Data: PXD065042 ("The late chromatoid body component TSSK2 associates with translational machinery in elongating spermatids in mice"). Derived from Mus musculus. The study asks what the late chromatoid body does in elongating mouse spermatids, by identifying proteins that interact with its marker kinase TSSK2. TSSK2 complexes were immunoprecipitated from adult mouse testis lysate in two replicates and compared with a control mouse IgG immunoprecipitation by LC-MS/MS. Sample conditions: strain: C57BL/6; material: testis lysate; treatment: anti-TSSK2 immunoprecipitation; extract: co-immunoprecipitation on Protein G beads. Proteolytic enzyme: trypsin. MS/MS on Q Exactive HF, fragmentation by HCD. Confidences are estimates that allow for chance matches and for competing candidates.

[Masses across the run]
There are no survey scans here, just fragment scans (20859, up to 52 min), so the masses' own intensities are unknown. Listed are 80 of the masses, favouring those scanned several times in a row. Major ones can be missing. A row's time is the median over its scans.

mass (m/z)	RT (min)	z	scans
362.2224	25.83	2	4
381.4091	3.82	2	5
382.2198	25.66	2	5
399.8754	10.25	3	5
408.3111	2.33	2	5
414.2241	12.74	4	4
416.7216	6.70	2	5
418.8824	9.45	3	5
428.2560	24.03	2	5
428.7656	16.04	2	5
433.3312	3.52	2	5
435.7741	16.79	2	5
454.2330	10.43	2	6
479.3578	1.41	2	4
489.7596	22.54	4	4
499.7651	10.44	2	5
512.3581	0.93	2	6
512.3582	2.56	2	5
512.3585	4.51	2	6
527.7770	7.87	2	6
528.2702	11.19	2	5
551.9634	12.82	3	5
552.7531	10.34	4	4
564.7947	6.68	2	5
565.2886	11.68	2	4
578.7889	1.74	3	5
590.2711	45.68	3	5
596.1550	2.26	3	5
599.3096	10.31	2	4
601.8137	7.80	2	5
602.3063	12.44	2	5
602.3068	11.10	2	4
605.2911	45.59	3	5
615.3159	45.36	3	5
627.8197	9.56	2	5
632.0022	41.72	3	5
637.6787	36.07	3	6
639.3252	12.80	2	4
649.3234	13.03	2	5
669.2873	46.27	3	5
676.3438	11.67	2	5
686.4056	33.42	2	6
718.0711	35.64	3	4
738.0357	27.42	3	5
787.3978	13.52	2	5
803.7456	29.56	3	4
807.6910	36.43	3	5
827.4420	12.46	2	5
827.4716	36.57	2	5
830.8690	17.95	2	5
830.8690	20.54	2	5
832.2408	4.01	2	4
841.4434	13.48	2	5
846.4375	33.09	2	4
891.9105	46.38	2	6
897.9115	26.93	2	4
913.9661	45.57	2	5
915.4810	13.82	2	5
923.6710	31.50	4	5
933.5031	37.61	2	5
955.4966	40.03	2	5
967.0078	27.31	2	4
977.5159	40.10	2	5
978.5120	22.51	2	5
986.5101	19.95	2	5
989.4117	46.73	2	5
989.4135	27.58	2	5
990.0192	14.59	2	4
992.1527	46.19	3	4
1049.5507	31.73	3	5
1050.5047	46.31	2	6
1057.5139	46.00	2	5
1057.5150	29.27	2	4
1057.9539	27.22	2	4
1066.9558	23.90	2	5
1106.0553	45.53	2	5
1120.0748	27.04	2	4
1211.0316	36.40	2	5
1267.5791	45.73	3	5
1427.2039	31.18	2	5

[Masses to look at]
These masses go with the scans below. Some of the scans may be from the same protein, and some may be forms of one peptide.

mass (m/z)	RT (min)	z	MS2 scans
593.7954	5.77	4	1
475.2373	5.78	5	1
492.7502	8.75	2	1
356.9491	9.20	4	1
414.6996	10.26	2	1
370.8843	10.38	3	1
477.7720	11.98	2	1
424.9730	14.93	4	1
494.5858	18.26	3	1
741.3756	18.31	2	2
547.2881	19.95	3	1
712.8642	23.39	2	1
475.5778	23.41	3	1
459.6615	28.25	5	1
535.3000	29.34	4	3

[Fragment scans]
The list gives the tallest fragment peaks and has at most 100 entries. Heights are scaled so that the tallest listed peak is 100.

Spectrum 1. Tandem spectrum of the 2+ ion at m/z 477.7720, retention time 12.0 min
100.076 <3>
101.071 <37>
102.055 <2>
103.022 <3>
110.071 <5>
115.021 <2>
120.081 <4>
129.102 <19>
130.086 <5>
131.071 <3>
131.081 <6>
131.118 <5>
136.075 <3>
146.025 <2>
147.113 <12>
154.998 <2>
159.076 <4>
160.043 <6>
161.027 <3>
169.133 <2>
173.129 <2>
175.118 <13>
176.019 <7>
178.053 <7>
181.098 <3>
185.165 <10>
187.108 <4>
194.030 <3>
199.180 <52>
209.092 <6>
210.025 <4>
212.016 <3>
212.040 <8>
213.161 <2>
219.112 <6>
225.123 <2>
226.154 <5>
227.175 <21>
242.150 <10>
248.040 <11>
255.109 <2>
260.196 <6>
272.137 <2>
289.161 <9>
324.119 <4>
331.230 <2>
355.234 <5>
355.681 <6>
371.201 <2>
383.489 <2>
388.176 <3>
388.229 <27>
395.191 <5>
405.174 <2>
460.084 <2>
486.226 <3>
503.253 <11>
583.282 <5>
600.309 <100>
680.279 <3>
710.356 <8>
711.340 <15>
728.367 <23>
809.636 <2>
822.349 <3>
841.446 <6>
Possible identities:
* ILQPDVNR, near certain, 99%
Fragment annotation: 175.118 (y1); 289.161 (y2); 388.229 (y3); 503.253 (y4); 600.309 (y5); 728.367 (y6); 841.446 (y7); 227.175 (b2); 355.234 (b3); 272.137 (y2-NH3); 371.201 (y3-NH3); 486.226 (y4-NH3); 583.282 (y5-NH3); 710.356 (y6-H2O); 711.340 (y6-NH3); 355.681 (y6-H2O^2+); 199.180 (a2); 242.150 (int. LQ); 101.071 (imm. Q)

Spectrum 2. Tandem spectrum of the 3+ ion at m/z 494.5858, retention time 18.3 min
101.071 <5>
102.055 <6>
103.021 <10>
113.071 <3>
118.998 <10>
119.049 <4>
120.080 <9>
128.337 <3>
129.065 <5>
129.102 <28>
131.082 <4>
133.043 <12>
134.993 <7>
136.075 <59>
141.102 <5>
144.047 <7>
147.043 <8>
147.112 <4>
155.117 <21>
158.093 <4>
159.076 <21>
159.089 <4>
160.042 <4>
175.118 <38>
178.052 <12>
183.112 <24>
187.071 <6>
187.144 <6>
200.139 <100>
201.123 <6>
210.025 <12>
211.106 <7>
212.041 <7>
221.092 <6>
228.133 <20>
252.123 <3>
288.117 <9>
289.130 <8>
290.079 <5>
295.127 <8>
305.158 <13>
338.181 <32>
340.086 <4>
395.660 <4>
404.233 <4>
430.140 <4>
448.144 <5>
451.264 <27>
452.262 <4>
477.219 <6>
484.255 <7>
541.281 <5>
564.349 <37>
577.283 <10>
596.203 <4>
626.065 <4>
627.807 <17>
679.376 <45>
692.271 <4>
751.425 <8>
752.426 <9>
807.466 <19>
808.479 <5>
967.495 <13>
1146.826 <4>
Possible identities:
* NLTGEC[Carbamidomethyl]KDLIYR, near certain, 99%
Fragment annotation: 175.118 (y1); 338.181 (y2); 451.264 (y3); 564.349 (y4); 679.376 (y5); 807.466 (y6); 404.233 (y6^2+); 967.495 (y7); 484.255 (y7^2+); 577.283 (y9^2+); 627.807 (y10^2+); 228.133 (b2); 158.093 (y1-NH3); 211.106 (b2-NH3); 200.139 (a2); 131.082 (int. TG-CO); 159.076 (int. TG); 187.071 (int. GE); 288.117 (int. TGE); 289.130 (int. C[Carbamidomethyl]K); 290.079 (int. EC[Carbamidomethyl]); 448.144 (int. TGEC[Carbamidomethyl]); 102.055 (imm. E); 133.043 (imm. C(cam)); 136.075 (imm. Y)

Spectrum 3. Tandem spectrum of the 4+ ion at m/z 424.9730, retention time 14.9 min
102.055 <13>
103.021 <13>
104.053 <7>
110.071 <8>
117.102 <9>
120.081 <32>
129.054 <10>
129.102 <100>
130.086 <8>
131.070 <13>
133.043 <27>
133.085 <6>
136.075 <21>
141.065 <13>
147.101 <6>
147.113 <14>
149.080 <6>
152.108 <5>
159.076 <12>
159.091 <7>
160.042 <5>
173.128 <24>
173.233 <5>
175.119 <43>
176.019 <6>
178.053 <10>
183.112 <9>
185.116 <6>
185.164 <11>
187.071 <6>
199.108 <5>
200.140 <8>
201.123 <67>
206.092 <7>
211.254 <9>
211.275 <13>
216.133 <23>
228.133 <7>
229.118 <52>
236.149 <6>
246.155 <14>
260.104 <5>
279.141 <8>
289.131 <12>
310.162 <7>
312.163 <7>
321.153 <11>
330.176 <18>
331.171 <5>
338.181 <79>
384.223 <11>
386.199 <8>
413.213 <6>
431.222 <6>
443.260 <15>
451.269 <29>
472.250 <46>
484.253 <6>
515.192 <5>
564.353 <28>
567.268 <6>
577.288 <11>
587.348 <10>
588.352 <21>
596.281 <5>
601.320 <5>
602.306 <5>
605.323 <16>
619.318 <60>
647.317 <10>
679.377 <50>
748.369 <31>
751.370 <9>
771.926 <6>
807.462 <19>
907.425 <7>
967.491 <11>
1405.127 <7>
Relative to scan 2, the neutral mass is about 215.13 Da heavier. Recurring here: scan 2's y2, y3, y4, y5, y6, y7, y7^2+ and y9^2+. Moved by the same mass: that scan's b2 to 443.260 (b4 here).
Possible identities:
* SKNLTGEC[Carbamidomethyl]KDLIYR, near certain, 99%
Fragment annotation: 175.119 (y1); 338.181 (y2); 451.269 (y3); 564.353 (y4); 679.377 (y5); 807.462 (y6); 967.491 (y7); 484.253 (y7^2+); 577.288 (y9^2+); 216.133 (b2); 330.176 (b3); 443.260 (b4); 601.320 (b6); 567.268 (b10^2+); 321.153 (y2-NH3); 199.108 (b2-NH3); 312.163 (b3-H2O); 386.199 (int. NLTG); 102.055 (imm. E); 133.043 (imm. C(cam)); 136.075 (imm. Y)

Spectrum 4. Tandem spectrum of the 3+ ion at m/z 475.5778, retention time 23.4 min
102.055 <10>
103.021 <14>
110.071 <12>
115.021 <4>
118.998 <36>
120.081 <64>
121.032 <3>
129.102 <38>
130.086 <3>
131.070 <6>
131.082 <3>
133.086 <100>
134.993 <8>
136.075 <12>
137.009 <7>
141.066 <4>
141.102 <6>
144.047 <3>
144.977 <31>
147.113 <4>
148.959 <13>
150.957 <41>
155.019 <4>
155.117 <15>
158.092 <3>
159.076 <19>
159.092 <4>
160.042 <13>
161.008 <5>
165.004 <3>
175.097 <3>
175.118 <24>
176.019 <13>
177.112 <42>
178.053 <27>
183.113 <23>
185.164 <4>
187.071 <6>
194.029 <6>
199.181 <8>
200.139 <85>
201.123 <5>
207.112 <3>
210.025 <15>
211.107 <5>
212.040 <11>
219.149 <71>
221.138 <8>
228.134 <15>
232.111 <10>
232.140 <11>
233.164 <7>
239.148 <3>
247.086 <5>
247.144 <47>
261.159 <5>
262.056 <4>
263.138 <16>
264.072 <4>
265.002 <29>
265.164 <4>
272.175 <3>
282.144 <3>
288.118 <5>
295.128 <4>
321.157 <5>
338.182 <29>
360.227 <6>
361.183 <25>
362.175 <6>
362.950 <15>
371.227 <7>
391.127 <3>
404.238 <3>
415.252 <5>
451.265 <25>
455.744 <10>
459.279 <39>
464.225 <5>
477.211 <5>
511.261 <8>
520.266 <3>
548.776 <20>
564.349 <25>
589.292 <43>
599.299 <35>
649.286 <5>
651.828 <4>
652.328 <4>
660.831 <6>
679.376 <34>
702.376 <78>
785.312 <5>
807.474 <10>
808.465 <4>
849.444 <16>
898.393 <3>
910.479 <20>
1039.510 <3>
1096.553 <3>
Compared with scan 2, the neutral mass is about 57.02 Da lighter. The peaks in common include scan 2's b2, y1, y2, y3, y4, y5, y6 and y6^2+. Moved by the same mass, divided by the ion's charge: that scan's y7 to 910.479, y7^2+ to 455.744, y9^2+ to 548.776, y10^2+ to 599.299.
Possible identities:
* NLTGECKDLIYR, near certain, 99%
Fragment annotation: 175.118 (y1); 338.182 (y2); 451.265 (y3); 564.349 (y4); 679.376 (y5); 807.474 (y6); 404.238 (y6^2+); 910.479 (y7); 455.744 (y7^2+); 520.266 (y8^2+); 1096.553 (y9); 548.776 (y9^2+); 599.299 (y10^2+); 228.134 (b2); 158.092 (y1-NH3); 321.157 (y2-NH3); 511.261 (y8-H2O^2+); 211.107 (b2-NH3); 200.139 (a2); 288.118 (int. TGE); 391.127 (int. TGEC); 102.055 (imm. E); 136.075 (imm. Y)

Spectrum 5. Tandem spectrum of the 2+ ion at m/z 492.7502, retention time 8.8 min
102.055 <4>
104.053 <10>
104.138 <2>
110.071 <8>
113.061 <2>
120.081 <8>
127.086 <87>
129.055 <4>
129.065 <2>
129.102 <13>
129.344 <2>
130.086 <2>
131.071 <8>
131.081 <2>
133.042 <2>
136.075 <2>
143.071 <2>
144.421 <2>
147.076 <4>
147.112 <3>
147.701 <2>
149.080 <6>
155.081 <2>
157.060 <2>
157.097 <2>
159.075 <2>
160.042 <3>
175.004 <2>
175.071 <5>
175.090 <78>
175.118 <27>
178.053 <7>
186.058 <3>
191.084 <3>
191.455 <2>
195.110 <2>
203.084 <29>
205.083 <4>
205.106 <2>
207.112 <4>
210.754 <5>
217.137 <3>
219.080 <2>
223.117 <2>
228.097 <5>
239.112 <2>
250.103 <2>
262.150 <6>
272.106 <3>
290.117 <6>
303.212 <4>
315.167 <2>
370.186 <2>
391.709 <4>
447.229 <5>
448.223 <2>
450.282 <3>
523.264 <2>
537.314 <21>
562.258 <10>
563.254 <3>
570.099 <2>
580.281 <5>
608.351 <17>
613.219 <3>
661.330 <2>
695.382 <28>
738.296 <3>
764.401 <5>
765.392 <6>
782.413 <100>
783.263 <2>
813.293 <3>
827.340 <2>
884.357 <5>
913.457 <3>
Possible identities:
* AMSSASFKR, near certain, 99%
Fragment annotation: 175.118 (y1); 303.212 (y2); 450.282 (y3); 537.314 (y4); 608.351 (y5); 695.382 (y6); 782.413 (y7); 391.709 (y7^2+); 913.457 (y8); 203.084 (b2); 290.117 (b3); 764.401 (y7-H2O); 765.392 (y7-NH3); 448.223 (y8-H2O^2+); 272.106 (b3-H2O); 175.090 (a2); 131.081 (int. SA-CO); 147.076 (int. SS-CO); 157.060 (int. SS-H2O); 159.075 (int. SA); 175.071 (int. SS); 191.084 (int. MS-CO); 219.080 (int. MS); 104.053 (imm. M); 120.081 (imm. F)

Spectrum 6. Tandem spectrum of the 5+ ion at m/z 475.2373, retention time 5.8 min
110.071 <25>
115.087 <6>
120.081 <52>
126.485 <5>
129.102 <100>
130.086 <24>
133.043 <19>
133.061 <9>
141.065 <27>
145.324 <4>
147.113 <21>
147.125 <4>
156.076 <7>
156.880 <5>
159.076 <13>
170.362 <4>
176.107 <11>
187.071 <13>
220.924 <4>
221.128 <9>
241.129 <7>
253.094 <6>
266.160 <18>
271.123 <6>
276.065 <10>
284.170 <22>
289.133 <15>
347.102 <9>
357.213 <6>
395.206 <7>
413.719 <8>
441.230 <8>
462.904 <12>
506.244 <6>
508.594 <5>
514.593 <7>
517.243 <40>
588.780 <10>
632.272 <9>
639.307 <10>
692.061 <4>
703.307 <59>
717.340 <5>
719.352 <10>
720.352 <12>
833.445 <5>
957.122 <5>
Possible identities:
* ADC[Carbamidomethyl]KLDTRPGSRPEHRPDHK, very likely, 90%
Fragment annotation: 147.113 (y1); 284.170 (y2); 395.206 (y6^2+); 187.071 (b2); 347.102 (b3); 703.307 (b6); 129.102 (y1-H2O); 130.086 (y1-NH3); 266.160 (y2-H2O); 719.352 (b13-NH3^2+); 159.076 (a2); 357.213 (int. KLD); 506.244 (int. HRPD); 517.243 (int. DC[Carbamidomethyl]KL); 110.071 (imm. H); 133.043 (imm. C(cam))

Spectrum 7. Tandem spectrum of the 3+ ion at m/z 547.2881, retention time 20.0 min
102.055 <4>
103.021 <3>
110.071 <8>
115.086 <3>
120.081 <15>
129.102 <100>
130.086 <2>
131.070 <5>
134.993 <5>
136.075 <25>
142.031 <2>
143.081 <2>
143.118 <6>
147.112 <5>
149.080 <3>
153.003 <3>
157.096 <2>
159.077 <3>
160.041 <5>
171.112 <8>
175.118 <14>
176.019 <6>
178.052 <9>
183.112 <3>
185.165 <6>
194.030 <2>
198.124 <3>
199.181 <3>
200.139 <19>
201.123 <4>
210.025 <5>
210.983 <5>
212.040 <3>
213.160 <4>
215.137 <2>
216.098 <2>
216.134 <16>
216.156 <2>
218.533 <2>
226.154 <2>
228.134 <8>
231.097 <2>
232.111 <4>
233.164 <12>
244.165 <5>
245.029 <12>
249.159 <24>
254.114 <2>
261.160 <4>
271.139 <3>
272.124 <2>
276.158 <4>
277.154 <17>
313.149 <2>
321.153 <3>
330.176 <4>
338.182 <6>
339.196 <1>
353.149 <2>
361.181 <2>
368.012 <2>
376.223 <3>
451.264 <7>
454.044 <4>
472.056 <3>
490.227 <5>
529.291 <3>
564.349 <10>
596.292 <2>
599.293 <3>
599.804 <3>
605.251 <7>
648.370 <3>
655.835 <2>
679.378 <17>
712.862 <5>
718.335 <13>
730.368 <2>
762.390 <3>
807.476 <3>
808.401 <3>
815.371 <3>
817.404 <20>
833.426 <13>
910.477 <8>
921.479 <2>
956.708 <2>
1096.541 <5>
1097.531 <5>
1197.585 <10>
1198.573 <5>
Relative to scan 3, the neutral mass is about 57.02 Da lighter. Recurring here: that scan's b2, b3, y1, y2, y3, y4, y5 and y6. Moved by the same mass: that scan's y7 to 910.477.
Possible identities:
* SKNLTGECKDLIYR, near certain, 99%
Fragment annotation: 175.118 (y1); 338.182 (y2); 451.264 (y3); 564.349 (y4); 679.378 (y5); 807.476 (y6); 910.477 (y7); 1096.541 (y9); 1197.585 (y10); 599.293 (y10^2+); 655.835 (y11^2+); 712.862 (y12^2+); 216.134 (b2); 330.176 (b3); 730.368 (b7); 321.153 (y2-NH3); 198.124 (b2-H2O); 313.149 (b3-NH3); 815.371 (b8-H2O); 102.055 (imm. E); 136.075 (imm. Y)

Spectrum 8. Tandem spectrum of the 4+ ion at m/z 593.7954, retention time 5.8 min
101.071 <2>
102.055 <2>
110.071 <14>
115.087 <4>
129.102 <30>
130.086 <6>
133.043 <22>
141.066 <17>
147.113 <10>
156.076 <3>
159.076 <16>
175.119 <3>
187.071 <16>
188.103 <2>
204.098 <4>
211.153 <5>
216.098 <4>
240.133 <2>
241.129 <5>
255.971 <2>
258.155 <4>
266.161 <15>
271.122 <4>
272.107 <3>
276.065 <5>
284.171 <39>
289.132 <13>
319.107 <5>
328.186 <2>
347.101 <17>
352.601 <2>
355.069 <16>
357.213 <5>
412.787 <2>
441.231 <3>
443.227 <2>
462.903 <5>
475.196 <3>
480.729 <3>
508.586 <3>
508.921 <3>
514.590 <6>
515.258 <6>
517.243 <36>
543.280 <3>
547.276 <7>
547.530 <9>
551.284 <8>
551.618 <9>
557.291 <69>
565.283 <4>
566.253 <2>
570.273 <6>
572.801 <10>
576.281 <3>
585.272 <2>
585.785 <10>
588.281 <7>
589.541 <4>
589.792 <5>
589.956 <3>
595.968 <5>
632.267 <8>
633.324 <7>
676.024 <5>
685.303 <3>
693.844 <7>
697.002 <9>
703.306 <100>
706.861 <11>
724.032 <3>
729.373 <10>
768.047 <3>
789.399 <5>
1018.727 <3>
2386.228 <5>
The same neutral mass as scan 6, in a different charge state and at about the same time. The peaks in common include that scan's b2, b3, b6, y1 and y2.
Possible identities:
* ADC[Carbamidomethyl]KLDTRPGSRPEHRPDHK, very likely, 90%
Fragment annotation: 147.113 (y1); 284.171 (y2); 706.861 (y12^2+); 557.291 (y14^3+); 633.324 (y16^3+); 676.024 (y17^3+); 729.373 (y18^3+); 547.276 (y18^4+); 187.071 (b2); 347.101 (b3); 475.196 (b4); 588.281 (b5); 703.306 (b6); 480.729 (b8^2+); 697.002 (b18^3+); 129.102 (y1-H2O); 130.086 (y1-NH3); 266.161 (y2-H2O); 570.273 (b5-H2O); 685.303 (b6-H2O); 159.076 (a2); 319.107 (a3); 589.541 (precursor-NH3^4+); 258.155 (int. TR); 276.065 (int. DC[Carbamidomethyl]); 289.132 (int. C[Carbamidomethyl]K); 357.213 (int. KLD); 517.243 (int. DC[Carbamidomethyl]KL); 102.055 (imm. E); 110.071 (imm. H); 133.043 (imm. C(cam)); 547.530 (y18^4+ isotope); 589.792 (precursor-NH3^4+ isotope)

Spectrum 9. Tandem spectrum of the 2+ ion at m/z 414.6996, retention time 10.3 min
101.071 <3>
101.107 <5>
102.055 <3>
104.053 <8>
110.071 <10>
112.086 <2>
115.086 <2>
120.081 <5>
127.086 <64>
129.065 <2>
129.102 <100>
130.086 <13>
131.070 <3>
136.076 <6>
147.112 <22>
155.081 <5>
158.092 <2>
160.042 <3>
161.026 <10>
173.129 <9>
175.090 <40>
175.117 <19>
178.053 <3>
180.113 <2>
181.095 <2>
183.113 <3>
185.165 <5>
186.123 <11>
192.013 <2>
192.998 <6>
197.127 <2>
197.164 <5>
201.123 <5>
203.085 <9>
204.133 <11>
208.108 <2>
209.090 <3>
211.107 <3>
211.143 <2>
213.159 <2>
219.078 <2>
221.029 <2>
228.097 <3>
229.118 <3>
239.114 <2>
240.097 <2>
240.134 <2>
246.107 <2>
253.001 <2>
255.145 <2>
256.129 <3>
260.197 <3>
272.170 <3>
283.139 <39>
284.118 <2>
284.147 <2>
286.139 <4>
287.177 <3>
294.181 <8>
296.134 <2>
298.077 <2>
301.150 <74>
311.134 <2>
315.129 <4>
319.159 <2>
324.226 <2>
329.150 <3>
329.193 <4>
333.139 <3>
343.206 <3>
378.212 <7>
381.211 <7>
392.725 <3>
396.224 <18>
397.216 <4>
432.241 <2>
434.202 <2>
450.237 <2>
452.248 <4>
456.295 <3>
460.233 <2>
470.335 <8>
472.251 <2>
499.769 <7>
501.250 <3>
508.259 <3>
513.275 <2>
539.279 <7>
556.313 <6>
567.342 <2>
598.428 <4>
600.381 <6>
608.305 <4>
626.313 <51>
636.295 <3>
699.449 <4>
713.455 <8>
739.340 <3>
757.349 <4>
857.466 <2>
Against scan 5, this peptide measures about 156.10 Da lighter. Recurring here: scan 5's b2. Moved by the same mass: scan 5's y2 to 147.112 (y1 here), y3 to 294.181 (y2 here), y4 to 381.211 (y3 here), y5 to 452.248 (y4 here), y6 to 539.279 (y5 here).
Possible identities:
* AMSSASFK, near certain, 99%
Fragment annotation: 147.112 (y1); 294.181 (y2); 381.211 (y3); 452.248 (y4); 539.279 (y5); 626.313 (y6); 757.349 (y7); 203.085 (b2); 129.102 (y1-H2O); 130.086 (y1-NH3); 608.305 (y6-H2O); 739.340 (y7-H2O); 175.090 (a2); 228.097 (int. SSA-H2O); 246.107 (int. SSA); 333.139 (int. SSAS); 101.107 (imm. K); 104.053 (imm. M); 120.081 (imm. F)

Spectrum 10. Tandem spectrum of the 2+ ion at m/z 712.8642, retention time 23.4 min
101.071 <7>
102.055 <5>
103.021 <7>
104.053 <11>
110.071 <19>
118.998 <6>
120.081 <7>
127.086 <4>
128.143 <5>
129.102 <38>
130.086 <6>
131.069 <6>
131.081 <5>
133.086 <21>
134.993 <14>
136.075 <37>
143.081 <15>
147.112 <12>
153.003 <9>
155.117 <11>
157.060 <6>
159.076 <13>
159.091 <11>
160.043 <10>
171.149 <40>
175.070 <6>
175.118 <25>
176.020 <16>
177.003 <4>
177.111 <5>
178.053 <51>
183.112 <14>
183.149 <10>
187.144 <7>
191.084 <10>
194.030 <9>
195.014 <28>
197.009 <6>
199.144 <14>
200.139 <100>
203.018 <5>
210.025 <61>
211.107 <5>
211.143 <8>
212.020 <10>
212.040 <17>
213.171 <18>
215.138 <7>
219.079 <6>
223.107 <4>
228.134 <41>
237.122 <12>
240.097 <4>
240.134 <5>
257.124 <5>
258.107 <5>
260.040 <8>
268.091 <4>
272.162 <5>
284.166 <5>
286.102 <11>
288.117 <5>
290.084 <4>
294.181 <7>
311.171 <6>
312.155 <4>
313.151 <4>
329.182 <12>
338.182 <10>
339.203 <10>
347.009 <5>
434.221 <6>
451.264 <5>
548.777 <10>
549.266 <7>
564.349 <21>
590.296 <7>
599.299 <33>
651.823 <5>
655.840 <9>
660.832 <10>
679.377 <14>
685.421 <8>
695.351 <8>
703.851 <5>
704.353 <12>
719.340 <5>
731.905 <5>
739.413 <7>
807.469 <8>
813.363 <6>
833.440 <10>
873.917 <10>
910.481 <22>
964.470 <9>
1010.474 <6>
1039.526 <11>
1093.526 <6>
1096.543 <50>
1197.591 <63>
The same neutral mass as scan 4, at another charge and at about the same time. Shared peaks include that scan's y3, y4, y5, y6, y7, y9, y9^2+ and y10^2+.
Possible identities:
* NLTGECKDLIYR, near certain, 99%
Fragment annotation: 175.118 (y1); 338.182 (y2); 451.264 (y3); 564.349 (y4); 679.377 (y5); 807.469 (y6); 910.481 (y7); 1039.526 (y8); 1096.543 (y9); 548.777 (y9^2+); 1197.591 (y10); 599.299 (y10^2+); 655.840 (y11^2+); 228.134 (b2); 329.182 (b3); 590.296 (y10-H2O^2+); 211.107 (b2-NH3); 311.171 (b3-H2O); 312.155 (b3-NH3); 200.139 (a2); 703.851 (precursor-H2O^2+); 704.353 (precursor-NH3^2+); 272.162 (int. LTG); 288.117 (int. TGE); 102.055 (imm. E); 136.075 (imm. Y)

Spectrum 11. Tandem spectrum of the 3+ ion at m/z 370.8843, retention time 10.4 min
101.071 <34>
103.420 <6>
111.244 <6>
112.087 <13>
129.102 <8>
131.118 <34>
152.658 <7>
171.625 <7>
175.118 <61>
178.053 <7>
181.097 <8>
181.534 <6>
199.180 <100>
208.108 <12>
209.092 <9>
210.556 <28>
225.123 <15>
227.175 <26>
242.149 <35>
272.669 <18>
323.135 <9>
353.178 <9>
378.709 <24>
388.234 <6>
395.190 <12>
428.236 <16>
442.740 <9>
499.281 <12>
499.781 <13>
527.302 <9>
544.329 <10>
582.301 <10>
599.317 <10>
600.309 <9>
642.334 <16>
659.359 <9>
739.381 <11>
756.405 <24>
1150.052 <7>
Compared with scan 1, this peptide measures about 156.10 Da heavier. Shared peaks include scan 1's b2 and y1. Shifted by that mass: scan 1's y3 to 544.329 (y4 here), y4 to 659.359 (y5 here), y5 to 756.405 (y6 here).
Possible identities:
* ILQPDVNRR, near certain, 99%
Fragment annotation: 175.118 (y1); 544.329 (y4); 272.669 (y4^2+); 659.359 (y5); 756.405 (y6); 378.709 (y6^2+); 442.740 (y7^2+); 499.281 (y8^2+); 227.175 (b2); 428.236 (y3-NH3); 527.302 (y4-NH3); 642.334 (y5-NH3); 739.381 (y6-NH3); 199.180 (a2); 242.149 (int. LQ); 582.301 (int. PDVNR); 101.071 (imm. Q); 112.087 (imm. R-NH3); 499.781 (y8^2+ isotope)

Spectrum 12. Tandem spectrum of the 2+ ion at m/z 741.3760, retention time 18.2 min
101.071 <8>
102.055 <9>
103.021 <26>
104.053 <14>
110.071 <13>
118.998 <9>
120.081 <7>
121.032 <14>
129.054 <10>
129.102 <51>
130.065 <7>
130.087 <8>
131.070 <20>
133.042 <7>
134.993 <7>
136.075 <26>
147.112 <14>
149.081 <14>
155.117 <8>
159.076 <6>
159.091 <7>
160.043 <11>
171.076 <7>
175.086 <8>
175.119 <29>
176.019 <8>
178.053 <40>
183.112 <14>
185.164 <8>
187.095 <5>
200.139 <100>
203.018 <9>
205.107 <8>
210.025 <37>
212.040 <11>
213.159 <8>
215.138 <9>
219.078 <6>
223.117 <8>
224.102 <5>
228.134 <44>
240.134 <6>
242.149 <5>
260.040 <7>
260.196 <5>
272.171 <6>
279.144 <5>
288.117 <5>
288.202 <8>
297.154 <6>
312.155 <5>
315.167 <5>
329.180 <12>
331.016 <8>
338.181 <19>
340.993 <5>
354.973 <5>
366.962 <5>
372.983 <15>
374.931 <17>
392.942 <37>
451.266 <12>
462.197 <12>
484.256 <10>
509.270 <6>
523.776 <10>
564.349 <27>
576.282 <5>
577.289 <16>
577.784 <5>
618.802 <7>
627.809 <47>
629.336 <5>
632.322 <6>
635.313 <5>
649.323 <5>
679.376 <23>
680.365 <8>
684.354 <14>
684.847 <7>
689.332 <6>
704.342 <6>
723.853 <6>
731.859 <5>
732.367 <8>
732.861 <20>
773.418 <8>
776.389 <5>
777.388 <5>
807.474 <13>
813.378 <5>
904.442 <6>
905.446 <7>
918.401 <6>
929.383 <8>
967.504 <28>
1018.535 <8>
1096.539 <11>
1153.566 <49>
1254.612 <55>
Same neutral mass as scan 2, in a different charge state and at about the same time. Shared peaks include that scan's y3, y4, y5, y6, y7, y7^2+, y9^2+ and y10^2+.
Possible identities:
* NLTGEC[Carbamidomethyl]KDLIYR, near certain, 99%
Fragment annotation: 175.119 (y1); 338.181 (y2); 451.266 (y3); 564.349 (y4); 679.376 (y5); 807.474 (y6); 967.504 (y7); 484.256 (y7^2+); 1096.539 (y8); 1153.566 (y9); 577.289 (y9^2+); 1254.612 (y10); 627.809 (y10^2+); 684.354 (y11^2+); 228.134 (b2); 329.180 (b3); 918.401 (b8); 618.802 (y10-H2O^2+); 312.155 (b3-NH3); 200.139 (a2); 732.367 (precursor-H2O^2+); 732.861 (precursor-NH3^2+); 159.076 (int. TG); 215.138 (int. LT); 288.117 (int. TGE); 102.055 (imm. E); 133.042 (imm. C(cam)); 136.075 (imm. Y)

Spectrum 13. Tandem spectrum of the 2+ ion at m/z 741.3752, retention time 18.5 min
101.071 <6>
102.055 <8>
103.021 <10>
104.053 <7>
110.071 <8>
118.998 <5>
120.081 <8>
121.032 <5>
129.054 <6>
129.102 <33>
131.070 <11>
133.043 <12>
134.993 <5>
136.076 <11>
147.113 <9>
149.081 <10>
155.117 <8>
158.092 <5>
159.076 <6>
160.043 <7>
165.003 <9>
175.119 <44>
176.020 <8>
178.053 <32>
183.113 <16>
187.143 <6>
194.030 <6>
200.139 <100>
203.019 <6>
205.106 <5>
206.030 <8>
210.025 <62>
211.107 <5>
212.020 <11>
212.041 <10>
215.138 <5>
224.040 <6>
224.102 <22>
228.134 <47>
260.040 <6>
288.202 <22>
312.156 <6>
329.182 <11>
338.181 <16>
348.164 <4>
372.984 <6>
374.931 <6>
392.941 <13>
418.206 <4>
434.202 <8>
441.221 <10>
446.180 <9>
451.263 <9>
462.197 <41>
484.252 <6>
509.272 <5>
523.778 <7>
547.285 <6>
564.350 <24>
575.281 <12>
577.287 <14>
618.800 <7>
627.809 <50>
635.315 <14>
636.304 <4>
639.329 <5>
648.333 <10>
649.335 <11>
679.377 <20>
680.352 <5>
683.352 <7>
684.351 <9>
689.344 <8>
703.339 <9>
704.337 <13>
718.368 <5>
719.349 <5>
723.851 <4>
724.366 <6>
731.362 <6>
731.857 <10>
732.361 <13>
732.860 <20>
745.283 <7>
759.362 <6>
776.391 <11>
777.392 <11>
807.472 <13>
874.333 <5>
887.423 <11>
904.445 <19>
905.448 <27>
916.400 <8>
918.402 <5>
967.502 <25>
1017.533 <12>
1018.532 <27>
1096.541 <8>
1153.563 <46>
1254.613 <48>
The same neutral mass as scan 2, at another charge and at about the same time. Recurring here: that scan's y3, y4, y5, y6, y7, y7^2+, y9^2+ and y10^2+.
Possible identities:
* NLTGEC[Carbamidomethyl]KDLIYR, near certain, 99%
Fragment annotation: 175.119 (y1); 338.181 (y2); 451.263 (y3); 564.350 (y4); 679.377 (y5); 807.472 (y6); 967.502 (y7); 484.252 (y7^2+); 1096.541 (y8); 1153.563 (y9); 577.287 (y9^2+); 1254.613 (y10); 627.809 (y10^2+); 684.351 (y11^2+); 228.134 (b2); 329.182 (b3); 918.402 (b8); 158.092 (y1-NH3); 618.800 (y10-H2O^2+); 211.107 (b2-NH3); 312.156 (b3-NH3); 200.139 (a2); 732.361 (precursor-H2O^2+); 732.860 (precursor-NH3^2+); 159.076 (int. TG); 187.143 (int. LT-CO); 215.138 (int. LT); 102.055 (imm. E); 133.043 (imm. C(cam)); 136.076 (imm. Y)

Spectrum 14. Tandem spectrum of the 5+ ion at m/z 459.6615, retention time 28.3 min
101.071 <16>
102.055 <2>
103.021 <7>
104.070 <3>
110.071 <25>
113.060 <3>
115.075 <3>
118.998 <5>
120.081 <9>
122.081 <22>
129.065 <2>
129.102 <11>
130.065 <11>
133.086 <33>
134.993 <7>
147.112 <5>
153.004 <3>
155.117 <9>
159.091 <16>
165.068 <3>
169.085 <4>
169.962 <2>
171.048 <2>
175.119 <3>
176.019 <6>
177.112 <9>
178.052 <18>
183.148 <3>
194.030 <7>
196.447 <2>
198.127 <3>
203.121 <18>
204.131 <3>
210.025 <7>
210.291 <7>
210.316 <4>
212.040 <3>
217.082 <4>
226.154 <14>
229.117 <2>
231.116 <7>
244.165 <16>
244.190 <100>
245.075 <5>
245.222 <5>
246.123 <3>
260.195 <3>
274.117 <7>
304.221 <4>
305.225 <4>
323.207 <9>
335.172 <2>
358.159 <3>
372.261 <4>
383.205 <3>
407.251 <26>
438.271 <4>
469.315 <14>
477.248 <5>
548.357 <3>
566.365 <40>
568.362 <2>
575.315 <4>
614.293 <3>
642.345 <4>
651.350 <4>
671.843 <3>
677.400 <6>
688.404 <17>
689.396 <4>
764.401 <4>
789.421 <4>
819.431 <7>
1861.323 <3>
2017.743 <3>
Possible identities:
* RLHIDEILSHSWLQPPKPK, very likely, 90%
Fragment annotation: 147.112 (y1); 244.165 (y2); 372.261 (y3); 469.315 (y4); 566.365 (y5); 407.251 (b3); 204.131 (b3^2+); 764.401 (b6); 651.350 (b11^2+); 129.102 (y1-H2O); 226.154 (y2-H2O); 677.400 (y6-NH3); 642.345 (b11-H2O^2+); 323.207 (int. PPK); 358.159 (int. IDE); 101.071 (imm. Q); 102.055 (imm. E); 110.071 (imm. H); 159.091 (imm. W)

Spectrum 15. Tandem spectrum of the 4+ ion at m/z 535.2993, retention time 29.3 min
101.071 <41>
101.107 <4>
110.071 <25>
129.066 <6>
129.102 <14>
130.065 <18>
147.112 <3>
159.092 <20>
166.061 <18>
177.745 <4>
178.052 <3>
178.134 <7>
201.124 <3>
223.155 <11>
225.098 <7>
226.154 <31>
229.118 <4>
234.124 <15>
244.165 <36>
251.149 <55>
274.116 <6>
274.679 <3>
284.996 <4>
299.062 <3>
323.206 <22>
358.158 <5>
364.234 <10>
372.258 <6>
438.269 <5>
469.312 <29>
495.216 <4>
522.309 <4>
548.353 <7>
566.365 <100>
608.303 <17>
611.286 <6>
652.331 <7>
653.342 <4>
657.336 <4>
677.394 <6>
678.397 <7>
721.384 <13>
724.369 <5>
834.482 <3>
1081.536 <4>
Against scan 14, the neutral mass is about 156.10 Da lighter. Recurring here: scan 14's y1, y2, y3, y4 and y5. Moved by the same mass: scan 14's b3 to 251.149 (b2 here), b6 to 608.303 (b5 here).
Possible identities:
* LHIDEILSHSWLQPPKPK, near certain, 99%
Fragment annotation: 147.112 (y1); 244.165 (y2); 372.258 (y3); 469.312 (y4); 566.365 (y5); 251.149 (b2); 364.234 (b3); 608.303 (b5); 721.384 (b6); 129.102 (y1-H2O); 226.154 (y2-H2O); 677.394 (y6-NH3); 657.336 (b11-H2O^2+); 223.155 (a2); 201.124 (int. LS); 225.098 (int. SH); 229.118 (int. ID); 274.116 (int. SW); 323.206 (int. PPK); 358.158 (int. IDE); 495.216 (int. HIDE); 101.071 (imm. Q); 101.107 (imm. K); 110.071 (imm. H); 159.092 (imm. W)

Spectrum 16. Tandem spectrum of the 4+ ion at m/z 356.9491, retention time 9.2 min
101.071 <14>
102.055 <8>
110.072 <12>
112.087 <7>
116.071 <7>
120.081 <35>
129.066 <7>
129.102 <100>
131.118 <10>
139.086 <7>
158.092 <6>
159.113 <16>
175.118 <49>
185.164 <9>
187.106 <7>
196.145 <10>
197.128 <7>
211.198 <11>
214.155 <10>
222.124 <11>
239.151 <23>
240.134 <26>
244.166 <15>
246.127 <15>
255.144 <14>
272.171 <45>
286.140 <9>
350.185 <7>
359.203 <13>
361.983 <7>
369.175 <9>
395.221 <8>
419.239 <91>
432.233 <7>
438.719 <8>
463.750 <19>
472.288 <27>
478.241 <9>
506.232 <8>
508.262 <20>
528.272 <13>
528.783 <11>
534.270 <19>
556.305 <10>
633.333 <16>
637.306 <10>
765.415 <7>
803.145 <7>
Possible identities:
* IQKEHRVDFPR, near certain, 99%
Fragment annotation: 175.118 (y1); 272.171 (y2); 419.239 (y3); 534.270 (y4); 633.333 (y5); 395.221 (y6^2+); 463.750 (y7^2+); 528.272 (y8^2+); 158.092 (y1-NH3); 255.144 (y2-NH3); 214.155 (a2); 508.262 (int. HRVD); 101.071 (imm. Q); 102.055 (imm. E); 110.072 (imm. H); 112.087 (imm. R-NH3); 120.081 (imm. F)

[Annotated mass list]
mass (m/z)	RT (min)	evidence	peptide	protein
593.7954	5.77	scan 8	ADC[Carbamidomethyl]KLDTRPGSRPEHRPDHK	Tssk2
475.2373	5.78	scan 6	ADC[Carbamidomethyl]KLDTRPGSRPEHRPDHK	Tssk2
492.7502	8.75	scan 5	AMSSASFKR	Tssk2
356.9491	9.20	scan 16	IQKEHRVDFPR	Tssk2
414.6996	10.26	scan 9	AMSSASFK	Tssk2
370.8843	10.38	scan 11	ILQPDVNRR	Tssk2
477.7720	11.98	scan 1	ILQPDVNR	Tssk2
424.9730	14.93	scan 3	SKNLTGEC[Carbamidomethyl]KDLIYR	Tssk2
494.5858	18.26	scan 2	NLTGEC[Carbamidomethyl]KDLIYR	Tssk2
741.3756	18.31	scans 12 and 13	NLTGEC[Carbamidomethyl]KDLIYR	Tssk2
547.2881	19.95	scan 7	SKNLTGECKDLIYR	Tssk2
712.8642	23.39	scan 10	NLTGECKDLIYR	Tssk2
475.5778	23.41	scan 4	NLTGECKDLIYR	Tssk2
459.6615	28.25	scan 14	RLHIDEILSHSWLQPPKPK	Tssk2
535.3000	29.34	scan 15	LHIDEILSHSWLQPPKPK	Tssk2

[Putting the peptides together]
- Scans 1, 2, 3, 4, 5, 6, 7, 8, 9, 10, 11, 12, 13, 14, 15 and 16: 10 peptides of Testis-specific serine/threonine-protein kinase 2 (Tssk2, O54863). These scans cover residues 227-287 and 295-314 of its 358 residues.